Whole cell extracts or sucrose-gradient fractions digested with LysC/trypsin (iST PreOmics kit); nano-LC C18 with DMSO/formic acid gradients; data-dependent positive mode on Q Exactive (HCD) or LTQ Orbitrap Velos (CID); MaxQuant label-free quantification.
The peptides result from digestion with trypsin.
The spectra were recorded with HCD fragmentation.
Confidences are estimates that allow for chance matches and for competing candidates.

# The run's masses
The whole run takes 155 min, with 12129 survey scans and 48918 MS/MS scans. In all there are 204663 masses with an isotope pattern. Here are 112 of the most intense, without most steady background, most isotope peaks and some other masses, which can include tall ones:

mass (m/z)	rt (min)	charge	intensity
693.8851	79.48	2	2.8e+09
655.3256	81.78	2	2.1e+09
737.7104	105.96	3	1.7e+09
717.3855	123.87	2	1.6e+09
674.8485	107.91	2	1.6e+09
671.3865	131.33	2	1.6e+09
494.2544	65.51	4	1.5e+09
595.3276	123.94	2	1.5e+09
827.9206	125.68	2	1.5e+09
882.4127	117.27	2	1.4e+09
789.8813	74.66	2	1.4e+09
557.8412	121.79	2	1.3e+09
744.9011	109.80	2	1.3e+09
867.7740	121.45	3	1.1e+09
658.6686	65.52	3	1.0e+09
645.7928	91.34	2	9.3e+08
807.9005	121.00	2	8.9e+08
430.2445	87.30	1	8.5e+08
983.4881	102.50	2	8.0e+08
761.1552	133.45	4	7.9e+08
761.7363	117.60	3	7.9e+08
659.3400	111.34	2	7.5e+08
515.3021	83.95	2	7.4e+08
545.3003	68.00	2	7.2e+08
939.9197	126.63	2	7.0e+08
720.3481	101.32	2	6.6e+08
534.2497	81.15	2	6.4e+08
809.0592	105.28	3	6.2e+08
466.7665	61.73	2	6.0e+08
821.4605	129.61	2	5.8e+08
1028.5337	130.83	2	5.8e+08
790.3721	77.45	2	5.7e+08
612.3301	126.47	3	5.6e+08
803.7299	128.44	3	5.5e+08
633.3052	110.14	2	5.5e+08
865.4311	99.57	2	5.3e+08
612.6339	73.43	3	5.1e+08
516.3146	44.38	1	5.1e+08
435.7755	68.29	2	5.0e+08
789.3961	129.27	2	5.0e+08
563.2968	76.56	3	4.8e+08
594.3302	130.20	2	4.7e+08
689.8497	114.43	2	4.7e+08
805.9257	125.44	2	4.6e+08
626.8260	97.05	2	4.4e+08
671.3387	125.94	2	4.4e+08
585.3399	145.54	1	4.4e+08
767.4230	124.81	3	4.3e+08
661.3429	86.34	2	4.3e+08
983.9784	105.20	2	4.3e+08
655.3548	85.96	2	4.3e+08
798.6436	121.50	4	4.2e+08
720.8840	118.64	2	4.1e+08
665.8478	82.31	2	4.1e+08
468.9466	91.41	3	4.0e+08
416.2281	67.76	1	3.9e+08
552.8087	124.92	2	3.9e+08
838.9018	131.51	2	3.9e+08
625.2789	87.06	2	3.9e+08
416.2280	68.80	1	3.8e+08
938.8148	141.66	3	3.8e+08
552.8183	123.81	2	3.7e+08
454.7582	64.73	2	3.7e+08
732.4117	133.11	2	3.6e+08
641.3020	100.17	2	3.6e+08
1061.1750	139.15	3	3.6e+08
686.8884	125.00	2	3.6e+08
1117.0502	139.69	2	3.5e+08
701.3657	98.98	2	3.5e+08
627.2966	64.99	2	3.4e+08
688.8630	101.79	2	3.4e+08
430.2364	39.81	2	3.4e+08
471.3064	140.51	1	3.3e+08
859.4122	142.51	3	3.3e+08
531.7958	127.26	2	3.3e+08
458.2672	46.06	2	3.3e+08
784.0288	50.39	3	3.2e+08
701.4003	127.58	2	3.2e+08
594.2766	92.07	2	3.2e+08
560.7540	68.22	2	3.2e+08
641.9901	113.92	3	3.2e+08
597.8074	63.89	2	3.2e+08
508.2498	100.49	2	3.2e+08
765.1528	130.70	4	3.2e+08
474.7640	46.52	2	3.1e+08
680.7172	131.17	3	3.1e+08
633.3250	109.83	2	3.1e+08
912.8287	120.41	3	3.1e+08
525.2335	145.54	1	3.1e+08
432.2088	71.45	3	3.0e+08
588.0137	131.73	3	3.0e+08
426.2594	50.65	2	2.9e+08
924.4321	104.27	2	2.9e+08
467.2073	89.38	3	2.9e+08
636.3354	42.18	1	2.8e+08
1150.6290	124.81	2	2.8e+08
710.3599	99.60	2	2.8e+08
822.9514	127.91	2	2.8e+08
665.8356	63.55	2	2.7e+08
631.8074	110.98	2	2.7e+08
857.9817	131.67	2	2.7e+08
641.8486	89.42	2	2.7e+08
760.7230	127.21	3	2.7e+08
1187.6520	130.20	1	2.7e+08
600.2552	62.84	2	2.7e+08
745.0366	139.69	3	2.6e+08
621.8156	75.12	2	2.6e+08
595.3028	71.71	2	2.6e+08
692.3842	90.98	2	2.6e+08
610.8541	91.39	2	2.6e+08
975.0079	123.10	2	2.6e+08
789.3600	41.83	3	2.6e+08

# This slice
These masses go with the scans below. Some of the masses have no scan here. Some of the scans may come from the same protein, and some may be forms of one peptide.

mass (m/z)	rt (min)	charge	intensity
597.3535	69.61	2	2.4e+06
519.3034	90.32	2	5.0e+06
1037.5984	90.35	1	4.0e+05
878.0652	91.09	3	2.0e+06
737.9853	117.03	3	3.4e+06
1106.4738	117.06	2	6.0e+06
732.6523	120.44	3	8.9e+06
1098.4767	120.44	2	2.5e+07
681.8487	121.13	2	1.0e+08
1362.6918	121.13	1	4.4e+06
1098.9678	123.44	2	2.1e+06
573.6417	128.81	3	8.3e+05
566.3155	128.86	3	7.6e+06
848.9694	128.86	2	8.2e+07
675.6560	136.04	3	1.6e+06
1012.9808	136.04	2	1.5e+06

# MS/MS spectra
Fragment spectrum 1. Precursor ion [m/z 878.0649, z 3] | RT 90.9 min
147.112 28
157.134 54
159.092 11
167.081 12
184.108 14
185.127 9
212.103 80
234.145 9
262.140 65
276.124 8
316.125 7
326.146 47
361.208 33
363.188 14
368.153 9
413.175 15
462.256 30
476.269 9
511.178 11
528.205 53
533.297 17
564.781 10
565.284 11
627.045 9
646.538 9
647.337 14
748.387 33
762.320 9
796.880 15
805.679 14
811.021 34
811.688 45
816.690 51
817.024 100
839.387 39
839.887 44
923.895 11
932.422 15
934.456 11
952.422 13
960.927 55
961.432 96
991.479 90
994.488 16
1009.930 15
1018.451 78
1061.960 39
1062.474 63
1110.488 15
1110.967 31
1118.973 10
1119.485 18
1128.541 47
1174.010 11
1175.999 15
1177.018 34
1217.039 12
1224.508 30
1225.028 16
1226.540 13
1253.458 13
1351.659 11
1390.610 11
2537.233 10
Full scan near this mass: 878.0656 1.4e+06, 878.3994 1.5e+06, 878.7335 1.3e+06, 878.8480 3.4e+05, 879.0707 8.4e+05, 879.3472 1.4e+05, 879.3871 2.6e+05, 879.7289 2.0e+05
Peptide call: AIPNNSN[Deamidated]GWSGQNYHGWTNATVDK (prob. 98%)
From: ABC transporter, substrate binding protein (appA, Q6ML31)
Peaks accounted for: 817.024 y22+++ M+1, 961.432 y17++ M+1, 991.479 y9, 212.103 internal-PN, 1018.451 y18++, 262.140 y2, 960.927 y17++, 157.134 a2, 528.205 internal-PNNSN[Deamidated], 816.690 y22+++, 1128.541 y10, 326.146 internal-PNN, 839.887 y15++ M+1, 839.387 y15++, 1061.960 y19++, 1177.018 b22-H2O++, 748.387 y7, 361.208 y3, 462.256 y4, 147.112 y1, 533.297 y5, 1009.930 y18-NH3++, 932.422 y16++, 1175.999 y21++, 1110.488 y20-NH3++, 413.175 internal-PNNS, 647.337 y6, 184.108 internal-PN-CO, 952.422 y17-NH3++, 934.456 y8, 565.284 y10++ M+1, 923.895 y16-NH3++, 159.092 immonium W, 1118.973 y20++, 564.781 y10++, 185.127 b2, 316.125 internal-NNS

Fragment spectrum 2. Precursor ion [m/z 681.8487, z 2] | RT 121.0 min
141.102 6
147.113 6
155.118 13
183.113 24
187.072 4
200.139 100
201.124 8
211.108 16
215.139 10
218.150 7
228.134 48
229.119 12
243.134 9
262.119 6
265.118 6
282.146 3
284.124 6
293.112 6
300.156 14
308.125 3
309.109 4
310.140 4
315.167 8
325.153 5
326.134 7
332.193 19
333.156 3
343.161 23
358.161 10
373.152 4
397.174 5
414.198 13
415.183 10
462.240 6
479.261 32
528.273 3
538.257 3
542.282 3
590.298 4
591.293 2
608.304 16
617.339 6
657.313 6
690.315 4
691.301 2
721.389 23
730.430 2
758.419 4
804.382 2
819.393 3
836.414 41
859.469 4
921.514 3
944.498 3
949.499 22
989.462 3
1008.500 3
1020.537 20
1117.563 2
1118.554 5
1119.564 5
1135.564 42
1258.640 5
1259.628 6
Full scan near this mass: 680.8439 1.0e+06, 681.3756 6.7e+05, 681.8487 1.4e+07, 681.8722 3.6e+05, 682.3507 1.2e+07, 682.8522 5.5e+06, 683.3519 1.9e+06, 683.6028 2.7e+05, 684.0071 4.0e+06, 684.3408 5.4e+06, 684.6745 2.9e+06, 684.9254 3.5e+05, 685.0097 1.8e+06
Peptide call: NLDALDLEFNAK (prob. 99%)
From: ABC transporter, substrate binding protein (appA, Q6ML31)
Peaks accounted for: 200.139 a2, 228.134 b2, 1135.564 y10, 836.414 y7, 479.261 y4, 721.389 y6, 343.161 b3, 949.499 y8, 1020.537 y9, 332.193 y3, 211.108 b2-NH3, 608.304 y5, 300.156 internal-LDA, 414.198 b4, 229.119 internal-LD, 215.139 internal-LE-CO, 358.161 internal-DLE, 415.183 internal-DALD, 243.134 internal-LE, 201.124 y2-NH3, 315.167 a3, 218.150 y2, 326.134 b3-NH3, 462.240 y4-NH3, 262.119 internal-FN, 147.113 y1, 325.153 b3-H2O, 397.174 b4-NH3, 187.072 internal-DA, 590.298 y5-H2O, 819.393 y7-NH3, 333.156 internal-FNA

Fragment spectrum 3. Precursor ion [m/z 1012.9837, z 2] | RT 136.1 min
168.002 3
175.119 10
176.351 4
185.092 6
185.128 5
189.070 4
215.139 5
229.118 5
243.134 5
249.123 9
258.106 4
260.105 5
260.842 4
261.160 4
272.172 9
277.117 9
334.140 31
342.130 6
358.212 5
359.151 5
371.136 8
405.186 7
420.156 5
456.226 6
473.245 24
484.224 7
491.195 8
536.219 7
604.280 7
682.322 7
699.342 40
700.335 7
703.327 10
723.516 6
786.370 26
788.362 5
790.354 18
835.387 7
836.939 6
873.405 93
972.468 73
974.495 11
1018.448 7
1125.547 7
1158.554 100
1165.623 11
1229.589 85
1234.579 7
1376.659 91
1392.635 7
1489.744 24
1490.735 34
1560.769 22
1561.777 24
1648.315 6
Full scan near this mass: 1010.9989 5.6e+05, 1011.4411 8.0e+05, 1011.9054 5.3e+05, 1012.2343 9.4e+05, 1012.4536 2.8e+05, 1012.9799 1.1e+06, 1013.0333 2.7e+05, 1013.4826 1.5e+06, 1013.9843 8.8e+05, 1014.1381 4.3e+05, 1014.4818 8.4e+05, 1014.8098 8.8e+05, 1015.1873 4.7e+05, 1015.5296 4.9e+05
Peptide call: FEGMALFAWVSSPENSPR (prob. 99%)
From: ABC transporter, substrate binding protein (appA, Q6ML31)
Peaks accounted for: 1158.554 y10, 873.405 y8, 1376.659 y12, 1229.589 y11, 972.468 y9, 699.342 y6, 1490.735 y13 M+1, 334.140 b3, 786.370 y7, 1561.777 y14 M+1, 473.245 y4, 1489.744 y13, 1560.769 y14, 175.119 y1, 272.172 y2, 277.117 b2, 249.123 a2, 536.219 b5, 682.322 y6-NH3, 456.226 y4-NH3, 185.092 internal-SP, 260.105 internal-GMA, 185.128 internal-AL, 189.070 internal-GM, 261.160 internal-LF

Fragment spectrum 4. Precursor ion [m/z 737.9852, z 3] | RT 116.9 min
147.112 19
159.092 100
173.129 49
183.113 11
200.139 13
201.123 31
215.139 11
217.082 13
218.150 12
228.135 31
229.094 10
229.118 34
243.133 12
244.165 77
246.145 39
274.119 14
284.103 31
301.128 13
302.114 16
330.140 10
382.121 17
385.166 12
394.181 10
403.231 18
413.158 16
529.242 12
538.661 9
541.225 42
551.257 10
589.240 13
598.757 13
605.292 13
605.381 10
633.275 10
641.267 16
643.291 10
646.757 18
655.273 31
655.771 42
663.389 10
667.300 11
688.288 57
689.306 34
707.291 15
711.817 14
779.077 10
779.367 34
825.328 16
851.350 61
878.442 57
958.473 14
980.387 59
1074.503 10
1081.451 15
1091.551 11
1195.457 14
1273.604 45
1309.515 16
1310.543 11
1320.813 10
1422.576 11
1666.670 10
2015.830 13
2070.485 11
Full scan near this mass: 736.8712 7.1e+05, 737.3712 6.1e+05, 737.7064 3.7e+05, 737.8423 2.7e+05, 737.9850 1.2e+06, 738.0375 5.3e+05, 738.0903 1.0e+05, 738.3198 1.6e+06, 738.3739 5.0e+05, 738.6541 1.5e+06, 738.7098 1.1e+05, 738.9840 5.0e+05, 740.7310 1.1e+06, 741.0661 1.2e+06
Peptide call: M[Oxidation]AGHQFYETNNIEDWNLN (prob. 99%)
From: ABC transporter, substrate binding protein (appA, Q6ML31)
Peaks accounted for: 159.092 immonium W, 851.350 b7, 980.387 b8, 688.288 b6, 655.771 b11++ M+1, 541.225 b5, 246.145 y2, 229.118 y2-NH3, 228.135 y2-H2O, 655.273 b11++, 646.757 b11-NH3++, 1309.515 b11, 413.158 b4, 825.328 b14-NH3++, 1081.451 b9, 711.817 b12++, 589.240 b10-H2O++, 529.242 y4-NH3, 385.166 a4, 1666.670 b14, 643.291 y5-H2O, 330.140 internal-TNN, 394.181 internal-AGHQ

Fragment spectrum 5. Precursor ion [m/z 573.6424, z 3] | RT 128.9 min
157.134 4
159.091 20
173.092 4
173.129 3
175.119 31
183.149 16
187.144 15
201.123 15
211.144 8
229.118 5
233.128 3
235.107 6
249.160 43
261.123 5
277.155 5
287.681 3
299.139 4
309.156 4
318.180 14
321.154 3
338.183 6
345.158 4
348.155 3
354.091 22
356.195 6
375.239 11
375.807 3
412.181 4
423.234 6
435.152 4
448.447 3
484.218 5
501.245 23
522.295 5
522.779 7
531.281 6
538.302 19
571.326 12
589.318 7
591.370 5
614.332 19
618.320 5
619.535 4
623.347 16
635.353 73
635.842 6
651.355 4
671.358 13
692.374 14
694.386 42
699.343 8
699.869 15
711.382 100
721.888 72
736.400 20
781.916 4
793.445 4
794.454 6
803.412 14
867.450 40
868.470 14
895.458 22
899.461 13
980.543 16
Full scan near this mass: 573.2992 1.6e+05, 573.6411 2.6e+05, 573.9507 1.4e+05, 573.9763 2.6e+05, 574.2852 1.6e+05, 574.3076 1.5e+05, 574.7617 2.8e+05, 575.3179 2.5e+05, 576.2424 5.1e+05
Peptide call: LYTAEVPVLPLYYR with a sodium ion in place of a proton (+21.982 Da) (unlocalised) (prob. 90%)
From: ABC transporter, substrate binding protein (appA, Q6ML31)
Peaks accounted for: 711.382 y5, 721.888 y12++, 249.160 a2, 175.119 y1, 501.245 y3, 895.458 b8, 614.332 y4, 183.149 internal-LP-CO, 803.412 y13++, 671.358 y11++, 211.144 internal-LP, 699.343 b6, 356.195 y5++, 338.183 y2, 635.842 y10++, 277.155 b2, 484.218 y3-NH3, 173.092 internal-TA, 321.154 y2-NH3, 348.155 internal-E[Cation:Na]VP

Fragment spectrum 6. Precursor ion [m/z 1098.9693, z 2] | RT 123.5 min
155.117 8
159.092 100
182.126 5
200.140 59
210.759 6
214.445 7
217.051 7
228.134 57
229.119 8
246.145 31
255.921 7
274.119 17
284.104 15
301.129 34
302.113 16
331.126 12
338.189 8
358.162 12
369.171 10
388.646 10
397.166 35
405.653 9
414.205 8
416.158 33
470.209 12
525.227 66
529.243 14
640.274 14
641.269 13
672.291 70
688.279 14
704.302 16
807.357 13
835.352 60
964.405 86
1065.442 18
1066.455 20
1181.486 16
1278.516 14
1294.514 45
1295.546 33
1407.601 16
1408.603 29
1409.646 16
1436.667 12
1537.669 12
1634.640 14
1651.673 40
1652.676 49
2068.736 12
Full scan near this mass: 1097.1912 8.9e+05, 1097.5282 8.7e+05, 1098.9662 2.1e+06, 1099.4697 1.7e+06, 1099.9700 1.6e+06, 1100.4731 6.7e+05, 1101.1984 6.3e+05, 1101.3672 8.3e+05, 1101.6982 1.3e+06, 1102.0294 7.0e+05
Compared with scan 4, this peptide measures about 15.01 Da lighter. The peaks in common include that scan's y2. Moved by the same mass, divided by the ion's charge: scan 4's b11 to 1294.514, b12++ to 704.302, b14 to 1651.673.
Peptide call: MAGHQFYETNN[Deamidated]IEDWNLN (prob. 55%) or MAGHQFYETN[Deamidated]NIEDWNLN (prob. 40%)
From: ABC transporter, substrate binding protein (appA, Q6ML31)
Fragments explained for the first candidate: 159.092 immonium W, 964.405 b8, 672.291 b6, 525.227 b5, 835.352 b7, 228.134 y2-H2O, 1652.676 b14 M+1, 1294.514 b11, 1651.673 b14, 397.166 b4, 301.129 internal-WN, 416.158 internal-DWN, 246.145 y2, 1065.442 b9, 274.119 internal-DW-CO, 704.302 b12++, 302.113 internal-DW, 1407.601 b12, 529.243 y4-NH3, 1634.640 b14-NH3, 807.357 a7, 358.162 internal-N[Deamidated]IE, 331.126 internal-TNN[Deamidated], 369.171 a4, 229.119 y2-NH3

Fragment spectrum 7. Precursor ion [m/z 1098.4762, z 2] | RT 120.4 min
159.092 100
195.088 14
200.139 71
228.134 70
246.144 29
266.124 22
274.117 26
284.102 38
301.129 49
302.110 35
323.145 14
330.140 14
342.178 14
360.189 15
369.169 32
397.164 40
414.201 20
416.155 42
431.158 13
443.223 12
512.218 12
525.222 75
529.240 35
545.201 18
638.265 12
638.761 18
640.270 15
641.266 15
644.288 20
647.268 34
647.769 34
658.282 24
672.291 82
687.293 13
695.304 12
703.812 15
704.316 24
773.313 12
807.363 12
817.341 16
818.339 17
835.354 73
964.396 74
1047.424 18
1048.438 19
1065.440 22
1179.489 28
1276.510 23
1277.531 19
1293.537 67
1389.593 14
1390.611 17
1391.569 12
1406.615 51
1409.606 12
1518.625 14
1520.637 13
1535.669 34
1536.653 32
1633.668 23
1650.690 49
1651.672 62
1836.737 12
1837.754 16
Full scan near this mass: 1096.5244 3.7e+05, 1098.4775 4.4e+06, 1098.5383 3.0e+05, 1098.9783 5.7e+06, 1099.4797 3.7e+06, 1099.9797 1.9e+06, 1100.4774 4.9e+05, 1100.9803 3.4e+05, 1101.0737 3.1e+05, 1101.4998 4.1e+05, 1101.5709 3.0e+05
Relative to scan 4, this peptide measures about 16.00 Da lighter. Recurring here: that scan's y2. Moved by the same mass: that scan's b4 to 397.164, b5 to 525.222, b6 to 672.291, b7 to 835.354, b8 to 964.396.
Peptide call: MAGHQFYETNNIEDWNLN (prob. 99%)
From: ABC transporter, substrate binding protein (appA, Q6ML31)
Peaks accounted for: 159.092 immonium W, 672.291 b6, 525.222 b5, 964.396 b8, 835.354 b7, 228.134 y2-H2O, 1293.537 b11, 1406.615 b12, 1650.690 b14, 301.129 internal-WN, 416.155 internal-DWN, 397.164 b4, 302.110 internal-DW, 529.240 y4-NH3, 647.769 b11++ M+1, 1535.669 b13, 647.268 b11++, 369.169 a4, 246.144 y2, 1179.489 b10, 274.117 internal-DW-CO, 704.316 b12++ M+1, 1633.668 b14-NH3, 1276.510 b11-NH3, 266.124 internal-HQ, 1065.440 b9, 545.201 internal-EDWN, 1047.424 b9-H2O, 638.761 b11-NH3++, 818.339 b7-H2O M+1, 817.341 b7-H2O, 360.189 y3, 703.812 b12++, 323.145 internal-GHQ, 1389.593 b12-NH3, 1518.625 b13-NH3, 195.088 internal-GH, 330.140 internal-TNN, 342.178 y3-H2O, 431.158 internal-EDW, 807.363 a7, 773.313 y6-NH3, 443.223 internal-TNNI, 638.265 b11-H2O++

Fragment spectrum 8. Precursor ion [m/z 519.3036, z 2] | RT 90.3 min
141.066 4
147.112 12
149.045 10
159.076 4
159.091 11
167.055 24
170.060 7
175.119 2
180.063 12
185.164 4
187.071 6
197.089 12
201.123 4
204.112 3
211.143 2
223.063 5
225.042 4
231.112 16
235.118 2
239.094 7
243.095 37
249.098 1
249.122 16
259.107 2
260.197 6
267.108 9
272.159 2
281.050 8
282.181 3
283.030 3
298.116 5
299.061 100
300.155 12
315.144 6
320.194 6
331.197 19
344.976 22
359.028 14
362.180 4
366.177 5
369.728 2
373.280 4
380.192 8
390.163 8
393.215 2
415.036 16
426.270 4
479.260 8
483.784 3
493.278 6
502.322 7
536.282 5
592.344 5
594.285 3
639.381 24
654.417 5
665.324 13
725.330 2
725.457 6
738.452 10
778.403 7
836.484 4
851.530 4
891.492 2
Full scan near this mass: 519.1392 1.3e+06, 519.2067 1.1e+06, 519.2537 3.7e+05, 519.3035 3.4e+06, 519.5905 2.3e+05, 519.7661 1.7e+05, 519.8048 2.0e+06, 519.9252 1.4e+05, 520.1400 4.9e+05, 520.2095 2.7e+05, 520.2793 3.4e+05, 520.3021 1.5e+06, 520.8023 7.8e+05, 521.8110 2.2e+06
Peptide call: ADLVHEILK (prob. 99%)
From: ABC transporter, substrate binding protein (appA, Q6ML31)
Peaks accounted for: 639.381 y5, 665.324 b6, 147.112 y1, 300.155 b3, 738.452 y6, 380.192 internal-HEI, 479.260 internal-LVHE, 778.403 b7, 502.322 y4, 260.197 y2, 187.071 b2, 493.278 internal-HEIL, 320.194 y5++, 366.177 internal-VHE, 536.282 b5, 362.180 internal-HEI-H2O, 159.076 a2, 426.270 y7++, 851.530 y7, 373.280 y3, 483.784 y8++, 272.159 a3, 369.728 y6++, 891.492 b8

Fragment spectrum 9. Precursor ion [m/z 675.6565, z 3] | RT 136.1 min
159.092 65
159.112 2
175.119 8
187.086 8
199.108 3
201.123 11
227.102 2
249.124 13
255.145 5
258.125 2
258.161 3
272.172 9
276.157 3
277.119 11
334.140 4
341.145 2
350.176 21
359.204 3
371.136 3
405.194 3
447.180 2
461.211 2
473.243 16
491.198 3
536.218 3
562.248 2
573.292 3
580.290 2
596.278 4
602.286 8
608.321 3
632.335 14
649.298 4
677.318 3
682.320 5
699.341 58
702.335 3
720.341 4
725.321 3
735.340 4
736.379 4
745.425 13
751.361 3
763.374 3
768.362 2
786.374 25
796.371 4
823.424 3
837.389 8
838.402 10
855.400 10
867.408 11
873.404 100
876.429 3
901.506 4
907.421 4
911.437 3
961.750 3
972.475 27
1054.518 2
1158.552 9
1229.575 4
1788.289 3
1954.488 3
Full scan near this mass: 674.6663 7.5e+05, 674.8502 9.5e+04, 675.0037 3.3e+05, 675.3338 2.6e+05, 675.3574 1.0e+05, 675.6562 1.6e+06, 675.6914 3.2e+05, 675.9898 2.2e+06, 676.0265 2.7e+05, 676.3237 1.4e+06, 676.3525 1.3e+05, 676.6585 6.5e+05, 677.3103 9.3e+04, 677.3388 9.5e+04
The same neutral mass as scan 3, in a different charge state and at about the same time. Recurring here: that scan's y1, y2, y4, y6, y7, y8, y9 and y10.
Peptide call: FEGMALFAWVSSPENSPR (prob. 99%)
From: ABC transporter, substrate binding protein (appA, Q6ML31)
Peaks accounted for: 873.404 y8, 159.092 immonium W, 699.341 y6, 972.475 y9, 786.374 y7, 350.176 y6++, 473.243 y4, 249.124 a2, 277.119 b2, 867.408 b8, 855.400 y8-H2O, 1158.552 y10, 272.172 y2, 602.286 y5, 175.119 y1, 682.320 y6-NH3, 255.145 y2-NH3, 334.140 b3, 796.371 b7, 649.298 b6, 736.379 y13-H2O++, 536.218 b5, 405.194 internal-FAW, 359.204 y3, 199.108 internal-PE-CO, 227.102 internal-PE, 768.362 y7-H2O, 258.125 internal-AW, 341.145 internal-PEN

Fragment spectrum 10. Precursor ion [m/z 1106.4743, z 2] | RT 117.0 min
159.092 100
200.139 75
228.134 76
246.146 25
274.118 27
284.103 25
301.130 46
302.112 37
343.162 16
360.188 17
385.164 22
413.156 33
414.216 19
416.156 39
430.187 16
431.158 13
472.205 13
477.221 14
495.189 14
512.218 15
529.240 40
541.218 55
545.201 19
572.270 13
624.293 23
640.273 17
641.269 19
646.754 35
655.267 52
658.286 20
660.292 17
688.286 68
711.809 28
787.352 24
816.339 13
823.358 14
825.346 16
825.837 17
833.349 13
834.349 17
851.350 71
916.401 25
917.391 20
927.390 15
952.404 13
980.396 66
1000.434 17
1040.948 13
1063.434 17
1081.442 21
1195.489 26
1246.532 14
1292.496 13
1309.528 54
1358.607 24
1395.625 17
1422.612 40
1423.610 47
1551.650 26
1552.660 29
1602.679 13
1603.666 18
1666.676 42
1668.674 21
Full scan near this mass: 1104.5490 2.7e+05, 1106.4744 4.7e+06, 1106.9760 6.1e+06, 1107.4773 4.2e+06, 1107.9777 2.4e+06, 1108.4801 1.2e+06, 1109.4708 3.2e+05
Same neutral mass as scan 4, at another charge and at about the same time. Shared peaks include scan 4's b7, b8, b9, b11, b11++, b12++, b14 and y2.
Peptide call: M[Oxidation]AGHQFYETNNIEDWNLN (prob. 98%)
From: ABC transporter, substrate binding protein (appA, Q6ML31)
Peaks accounted for: 159.092 immonium W, 228.134 y2-H2O, 851.350 b7, 688.286 b6, 980.396 b8, 541.218 b5, 1309.528 b11, 655.267 b11++, 1423.610 b12 M+1, 301.130 internal-WN, 1666.676 b14, 1422.612 b12, 529.240 y4-NH3, 416.156 internal-DWN, 302.112 internal-DW, 646.754 b11-NH3++, 413.156 b4, 1552.660 b13 M+1, 711.809 b12++, 274.118 internal-DW-CO, 1195.489 b10, 1551.650 b13, 916.401 b8-CH4SO, 246.146 y2, 1358.607 b12-CH4SO, 787.352 b7-CH4SO, 624.293 b6-CH4SO, 385.164 a4, 1081.442 b9, 414.216 internal-WNL, 545.201 internal-EDWN, 660.292 a6, 1000.434 y8-NH3, 1063.434 b9-H2O, 360.188 y3, 343.162 y3-NH3, 477.221 b5-CH4SO, 823.358 a7, 952.404 a8, 431.158 internal-EDW, 472.205 internal-NIED, 1602.679 b14-CH4SO, 833.349 b7-H2O, 1292.496 b11-NH3

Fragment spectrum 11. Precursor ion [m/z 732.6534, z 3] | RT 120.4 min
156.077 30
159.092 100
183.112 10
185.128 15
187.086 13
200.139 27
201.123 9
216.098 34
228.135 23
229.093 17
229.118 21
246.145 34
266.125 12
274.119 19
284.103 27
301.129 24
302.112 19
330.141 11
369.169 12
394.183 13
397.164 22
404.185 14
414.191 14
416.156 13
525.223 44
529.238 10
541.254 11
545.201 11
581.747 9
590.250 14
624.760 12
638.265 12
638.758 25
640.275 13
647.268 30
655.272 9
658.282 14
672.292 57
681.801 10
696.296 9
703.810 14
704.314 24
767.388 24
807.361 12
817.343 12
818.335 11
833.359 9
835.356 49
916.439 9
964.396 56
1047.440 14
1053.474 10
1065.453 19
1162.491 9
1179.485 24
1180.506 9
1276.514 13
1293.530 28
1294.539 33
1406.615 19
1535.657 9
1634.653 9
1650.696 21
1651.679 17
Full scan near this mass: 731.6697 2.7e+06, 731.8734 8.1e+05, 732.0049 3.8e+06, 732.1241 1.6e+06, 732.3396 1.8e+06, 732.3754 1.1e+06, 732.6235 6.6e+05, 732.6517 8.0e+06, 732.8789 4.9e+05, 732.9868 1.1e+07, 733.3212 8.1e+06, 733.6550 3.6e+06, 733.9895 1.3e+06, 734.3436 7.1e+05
Same neutral mass as scan 7, in a different charge state and at about the same time. The peaks in common include that scan's b10, b11, b11++, b12, b12++, b13, b14 and y2.
Peptide call: MAGHQFYETNNIEDWNLN (prob. 99%)
From: ABC transporter, substrate binding protein (appA, Q6ML31)
Peaks accounted for: 159.092 immonium W, 672.292 b6, 964.396 b8, 835.356 b7, 525.223 b5, 216.098 internal-TN, 246.145 y2, 1294.539 b11 M+1, 647.268 b11++, 1293.530 b11, 638.758 b11-NH3++, 301.129 internal-WN, 1179.485 b10, 228.135 y2-H2O, 397.164 b4, 1650.696 b14, 229.118 y2-NH3, 1406.615 b12, 274.119 internal-DW-CO, 1065.453 b9, 302.112 internal-DW, 229.093 internal-NN, 590.250 b10++, 1047.440 b9-H2O, 703.810 b12++, 394.183 internal-AGHQ, 416.156 internal-DWN, 1276.514 b11-NH3, 638.265 b11-H2O++, 266.125 internal-HQ, 369.169 a4, 817.343 b7-H2O, 807.361 a7, 330.141 internal-TNN, 818.335 b7-NH3, 545.201 internal-EDWN, 529.238 y4-NH3, 1535.657 b13

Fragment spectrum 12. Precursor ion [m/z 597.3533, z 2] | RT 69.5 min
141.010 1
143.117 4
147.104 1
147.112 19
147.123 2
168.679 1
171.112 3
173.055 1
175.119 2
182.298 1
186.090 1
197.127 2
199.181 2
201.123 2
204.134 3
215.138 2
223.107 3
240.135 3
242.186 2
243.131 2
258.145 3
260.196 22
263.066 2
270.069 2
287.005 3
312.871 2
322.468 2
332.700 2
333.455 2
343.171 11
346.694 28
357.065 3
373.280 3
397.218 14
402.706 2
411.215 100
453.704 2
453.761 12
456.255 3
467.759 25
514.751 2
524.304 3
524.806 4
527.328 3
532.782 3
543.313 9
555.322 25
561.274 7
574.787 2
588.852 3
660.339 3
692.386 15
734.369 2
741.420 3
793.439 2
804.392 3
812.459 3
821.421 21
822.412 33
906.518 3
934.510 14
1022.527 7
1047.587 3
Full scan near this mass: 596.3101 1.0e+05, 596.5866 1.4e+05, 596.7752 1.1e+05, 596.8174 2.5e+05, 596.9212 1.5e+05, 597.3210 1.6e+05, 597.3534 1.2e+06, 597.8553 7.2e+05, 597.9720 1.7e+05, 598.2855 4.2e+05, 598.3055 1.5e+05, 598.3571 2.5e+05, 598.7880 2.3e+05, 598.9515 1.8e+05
Against scan 8, the neutral mass is about 156.10 Da heavier. The peaks in common include scan 8's y1, y2 and y3. Shifted by that mass: scan 8's b2 to 343.171 (b3 here), b3 to 456.255 (b4 here), b5 to 692.386 (b6 here), b6 to 821.421 (b7 here), b7 to 934.510 (b8 here).
Peptide call: RADLVHEILK (prob. 99%)
From: ABC transporter, substrate binding protein (appA, Q6ML31)
Peaks accounted for: 411.215 b7++, 346.694 b6++, 555.322 b5, 467.759 b8++, 260.196 y2, 821.421 b7, 147.112 y1, 692.386 b6, 934.510 b8, 343.171 b3, 524.806 b9++ M+1, 524.304 b9++, 456.255 b4, 373.280 y3, 1047.587 b9, 804.392 b7-NH3, 527.328 a5, 906.518 a8, 402.706 b7-NH3++, 215.138 internal-EI-CO, 243.131 internal-EI, 242.186 y2-H2O

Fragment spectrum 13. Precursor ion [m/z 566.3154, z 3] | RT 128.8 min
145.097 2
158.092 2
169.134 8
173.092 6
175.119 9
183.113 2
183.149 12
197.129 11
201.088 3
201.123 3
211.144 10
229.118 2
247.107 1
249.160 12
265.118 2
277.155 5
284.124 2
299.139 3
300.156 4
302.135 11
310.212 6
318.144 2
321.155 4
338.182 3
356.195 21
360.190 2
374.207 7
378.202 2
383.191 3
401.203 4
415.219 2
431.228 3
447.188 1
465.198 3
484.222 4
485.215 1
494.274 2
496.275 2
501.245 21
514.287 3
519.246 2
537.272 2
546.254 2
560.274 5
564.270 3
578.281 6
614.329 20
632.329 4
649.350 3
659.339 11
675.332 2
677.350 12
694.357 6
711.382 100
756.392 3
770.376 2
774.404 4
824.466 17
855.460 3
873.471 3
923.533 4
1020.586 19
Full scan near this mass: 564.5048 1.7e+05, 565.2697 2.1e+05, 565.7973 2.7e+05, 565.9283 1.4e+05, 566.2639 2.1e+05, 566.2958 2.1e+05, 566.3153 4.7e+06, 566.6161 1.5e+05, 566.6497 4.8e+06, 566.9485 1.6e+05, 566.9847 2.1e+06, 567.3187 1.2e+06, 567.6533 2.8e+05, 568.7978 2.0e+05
Relative to scan 5, the neutral mass is about 21.98 Da lighter. Shared peaks include that scan's b2, y1, y2, y3, y4, y5 and y5++. Shifted by that mass: that scan's b6 to 677.350, b8 to 873.471.
Peptide call: LYTAEVPVLPLYYR (prob. 99%)
From: ABC transporter, substrate binding protein (appA, Q6ML31)
Peaks accounted for: 711.382 y5, 501.245 y3, 356.195 y5++, 614.329 y4, 1020.586 y8, 824.466 y6, 249.160 a2, 183.149 internal-LP-CO, 677.350 b6, 302.135 internal-TAE, 197.129 internal-VP, 659.339 b6-H2O, 211.144 internal-LP, 175.119 y1, 169.134 internal-VP-CO, 374.207 internal-PLY, 173.092 internal-TA, 578.281 b5, 310.212 internal-PVL, 694.357 y5-NH3, 277.155 b2, 560.274 b5-H2O, 923.533 y7, 774.404 b7, 321.155 y2-NH3, 484.222 y3-NH3, 401.203 internal-TAEV, 300.156 internal-AEV, 338.182 y2, 431.228 b4-H2O, 855.460 b8-H2O, 201.088 internal-AE, 649.350 a6, 201.123 internal-EV-CO, 465.198 internal-YTAE, 756.392 b7-H2O, 873.471 b8, 378.202 b3, 145.097 internal-TA-CO, 360.190 b3-H2O, 229.118 internal-EV, 284.124 internal-TAE-H2O, 158.092 y1-NH3, 537.272 internal-PLYY, 265.118 internal-YT, 247.107 internal-YT-H2O

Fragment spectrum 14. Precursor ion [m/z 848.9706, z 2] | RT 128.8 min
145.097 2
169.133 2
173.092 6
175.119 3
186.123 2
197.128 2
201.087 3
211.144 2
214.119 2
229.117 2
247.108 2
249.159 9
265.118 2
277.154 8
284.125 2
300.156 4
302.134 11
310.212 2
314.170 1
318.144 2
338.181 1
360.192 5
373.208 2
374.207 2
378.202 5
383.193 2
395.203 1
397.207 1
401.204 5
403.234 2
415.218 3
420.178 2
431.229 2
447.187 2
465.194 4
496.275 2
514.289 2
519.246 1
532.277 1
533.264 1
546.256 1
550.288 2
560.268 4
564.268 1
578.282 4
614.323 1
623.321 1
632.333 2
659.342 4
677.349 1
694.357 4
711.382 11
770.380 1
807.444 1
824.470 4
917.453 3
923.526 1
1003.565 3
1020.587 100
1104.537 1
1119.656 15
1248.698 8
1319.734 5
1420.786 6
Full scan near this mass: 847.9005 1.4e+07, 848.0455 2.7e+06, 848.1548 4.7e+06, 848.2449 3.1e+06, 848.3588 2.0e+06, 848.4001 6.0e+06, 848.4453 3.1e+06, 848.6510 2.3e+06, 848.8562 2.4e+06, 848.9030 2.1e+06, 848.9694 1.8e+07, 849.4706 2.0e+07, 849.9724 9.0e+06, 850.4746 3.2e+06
Same neutral mass as scan 13, at another charge and at about the same time. Shared peaks include that scan's b6, y1, y2, y4, y5, y6, y7 and y8.
Peptide call: LYTAEVPVLPLYYR (prob. 99%)
From: ABC transporter, substrate binding protein (appA, Q6ML31)
Peaks accounted for: 1020.587 y8, 1119.656 y9, 711.382 y5, 302.134 internal-TAE, 249.159 a2, 1248.698 y10, 277.154 b2, 1420.786 y12, 173.092 internal-TA, 1319.734 y11, 378.202 b3, 360.192 b3-H2O, 401.204 internal-TAEV, 694.357 y5-NH3, 300.156 internal-AEV, 578.282 b5, 824.470 y6, 465.194 internal-YTAE, 560.268 b5-H2O, 659.342 b6-H2O, 201.087 internal-AE, 175.119 y1, 1003.565 y8-NH3, 431.229 b4-H2O, 265.118 internal-YT, 310.212 internal-PVL, 197.128 internal-VP, 211.144 internal-LP, 284.125 internal-TAE-H2O, 145.097 internal-TA-CO, 247.108 internal-YT-H2O, 374.207 internal-PLY, 550.288 a5, 169.133 internal-VP-CO, 229.117 internal-EV, 923.526 y7, 397.207 internal-AEVP, 677.349 b6, 807.444 y6-NH3, 614.323 y4, 338.181 y2

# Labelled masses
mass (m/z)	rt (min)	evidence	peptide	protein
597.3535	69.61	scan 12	RADLVHEILK	appA
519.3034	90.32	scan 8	ADLVHEILK	appA
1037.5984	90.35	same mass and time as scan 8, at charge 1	ADLVHEILK	appA
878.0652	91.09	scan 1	AIPNNSN[Deamidated]GWSGQNYHGWTNATVDK	appA
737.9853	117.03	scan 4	M[Oxidation]AGHQFYETNNIEDWNLN	appA
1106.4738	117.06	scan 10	M[Oxidation]AGHQFYETNNIEDWNLN	appA
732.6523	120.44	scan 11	MAGHQFYETNNIEDWNLN	appA
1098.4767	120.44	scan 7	MAGHQFYETNNIEDWNLN	appA
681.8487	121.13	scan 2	NLDALDLEFNAK	appA
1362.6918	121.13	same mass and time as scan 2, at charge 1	NLDALDLEFNAK	appA
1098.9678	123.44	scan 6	MAGHQFYETNN[Deamidated]IEDWNLN (site uncertain)	appA
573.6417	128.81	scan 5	LYTAEVPVLPLYYR with a sodium ion in place of a proton (+21.982 Da) (unlocalised)	appA
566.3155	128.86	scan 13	LYTAEVPVLPLYYR	appA
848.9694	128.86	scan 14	LYTAEVPVLPLYYR	appA
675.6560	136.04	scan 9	FEGMALFAWVSSPENSPR	appA
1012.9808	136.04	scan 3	FEGMALFAWVSSPENSPR	appA

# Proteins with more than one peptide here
- Scans 1, 2, 3, 4, 5, 6, 7, 8, 9, 10, 11, 12, 13 and 14: 7 peptides of ABC transporter, substrate binding protein (appA, Q6ML31). These scans cover residues 448-465, 472-507, 509-532 and 547-564 of its 564 residues.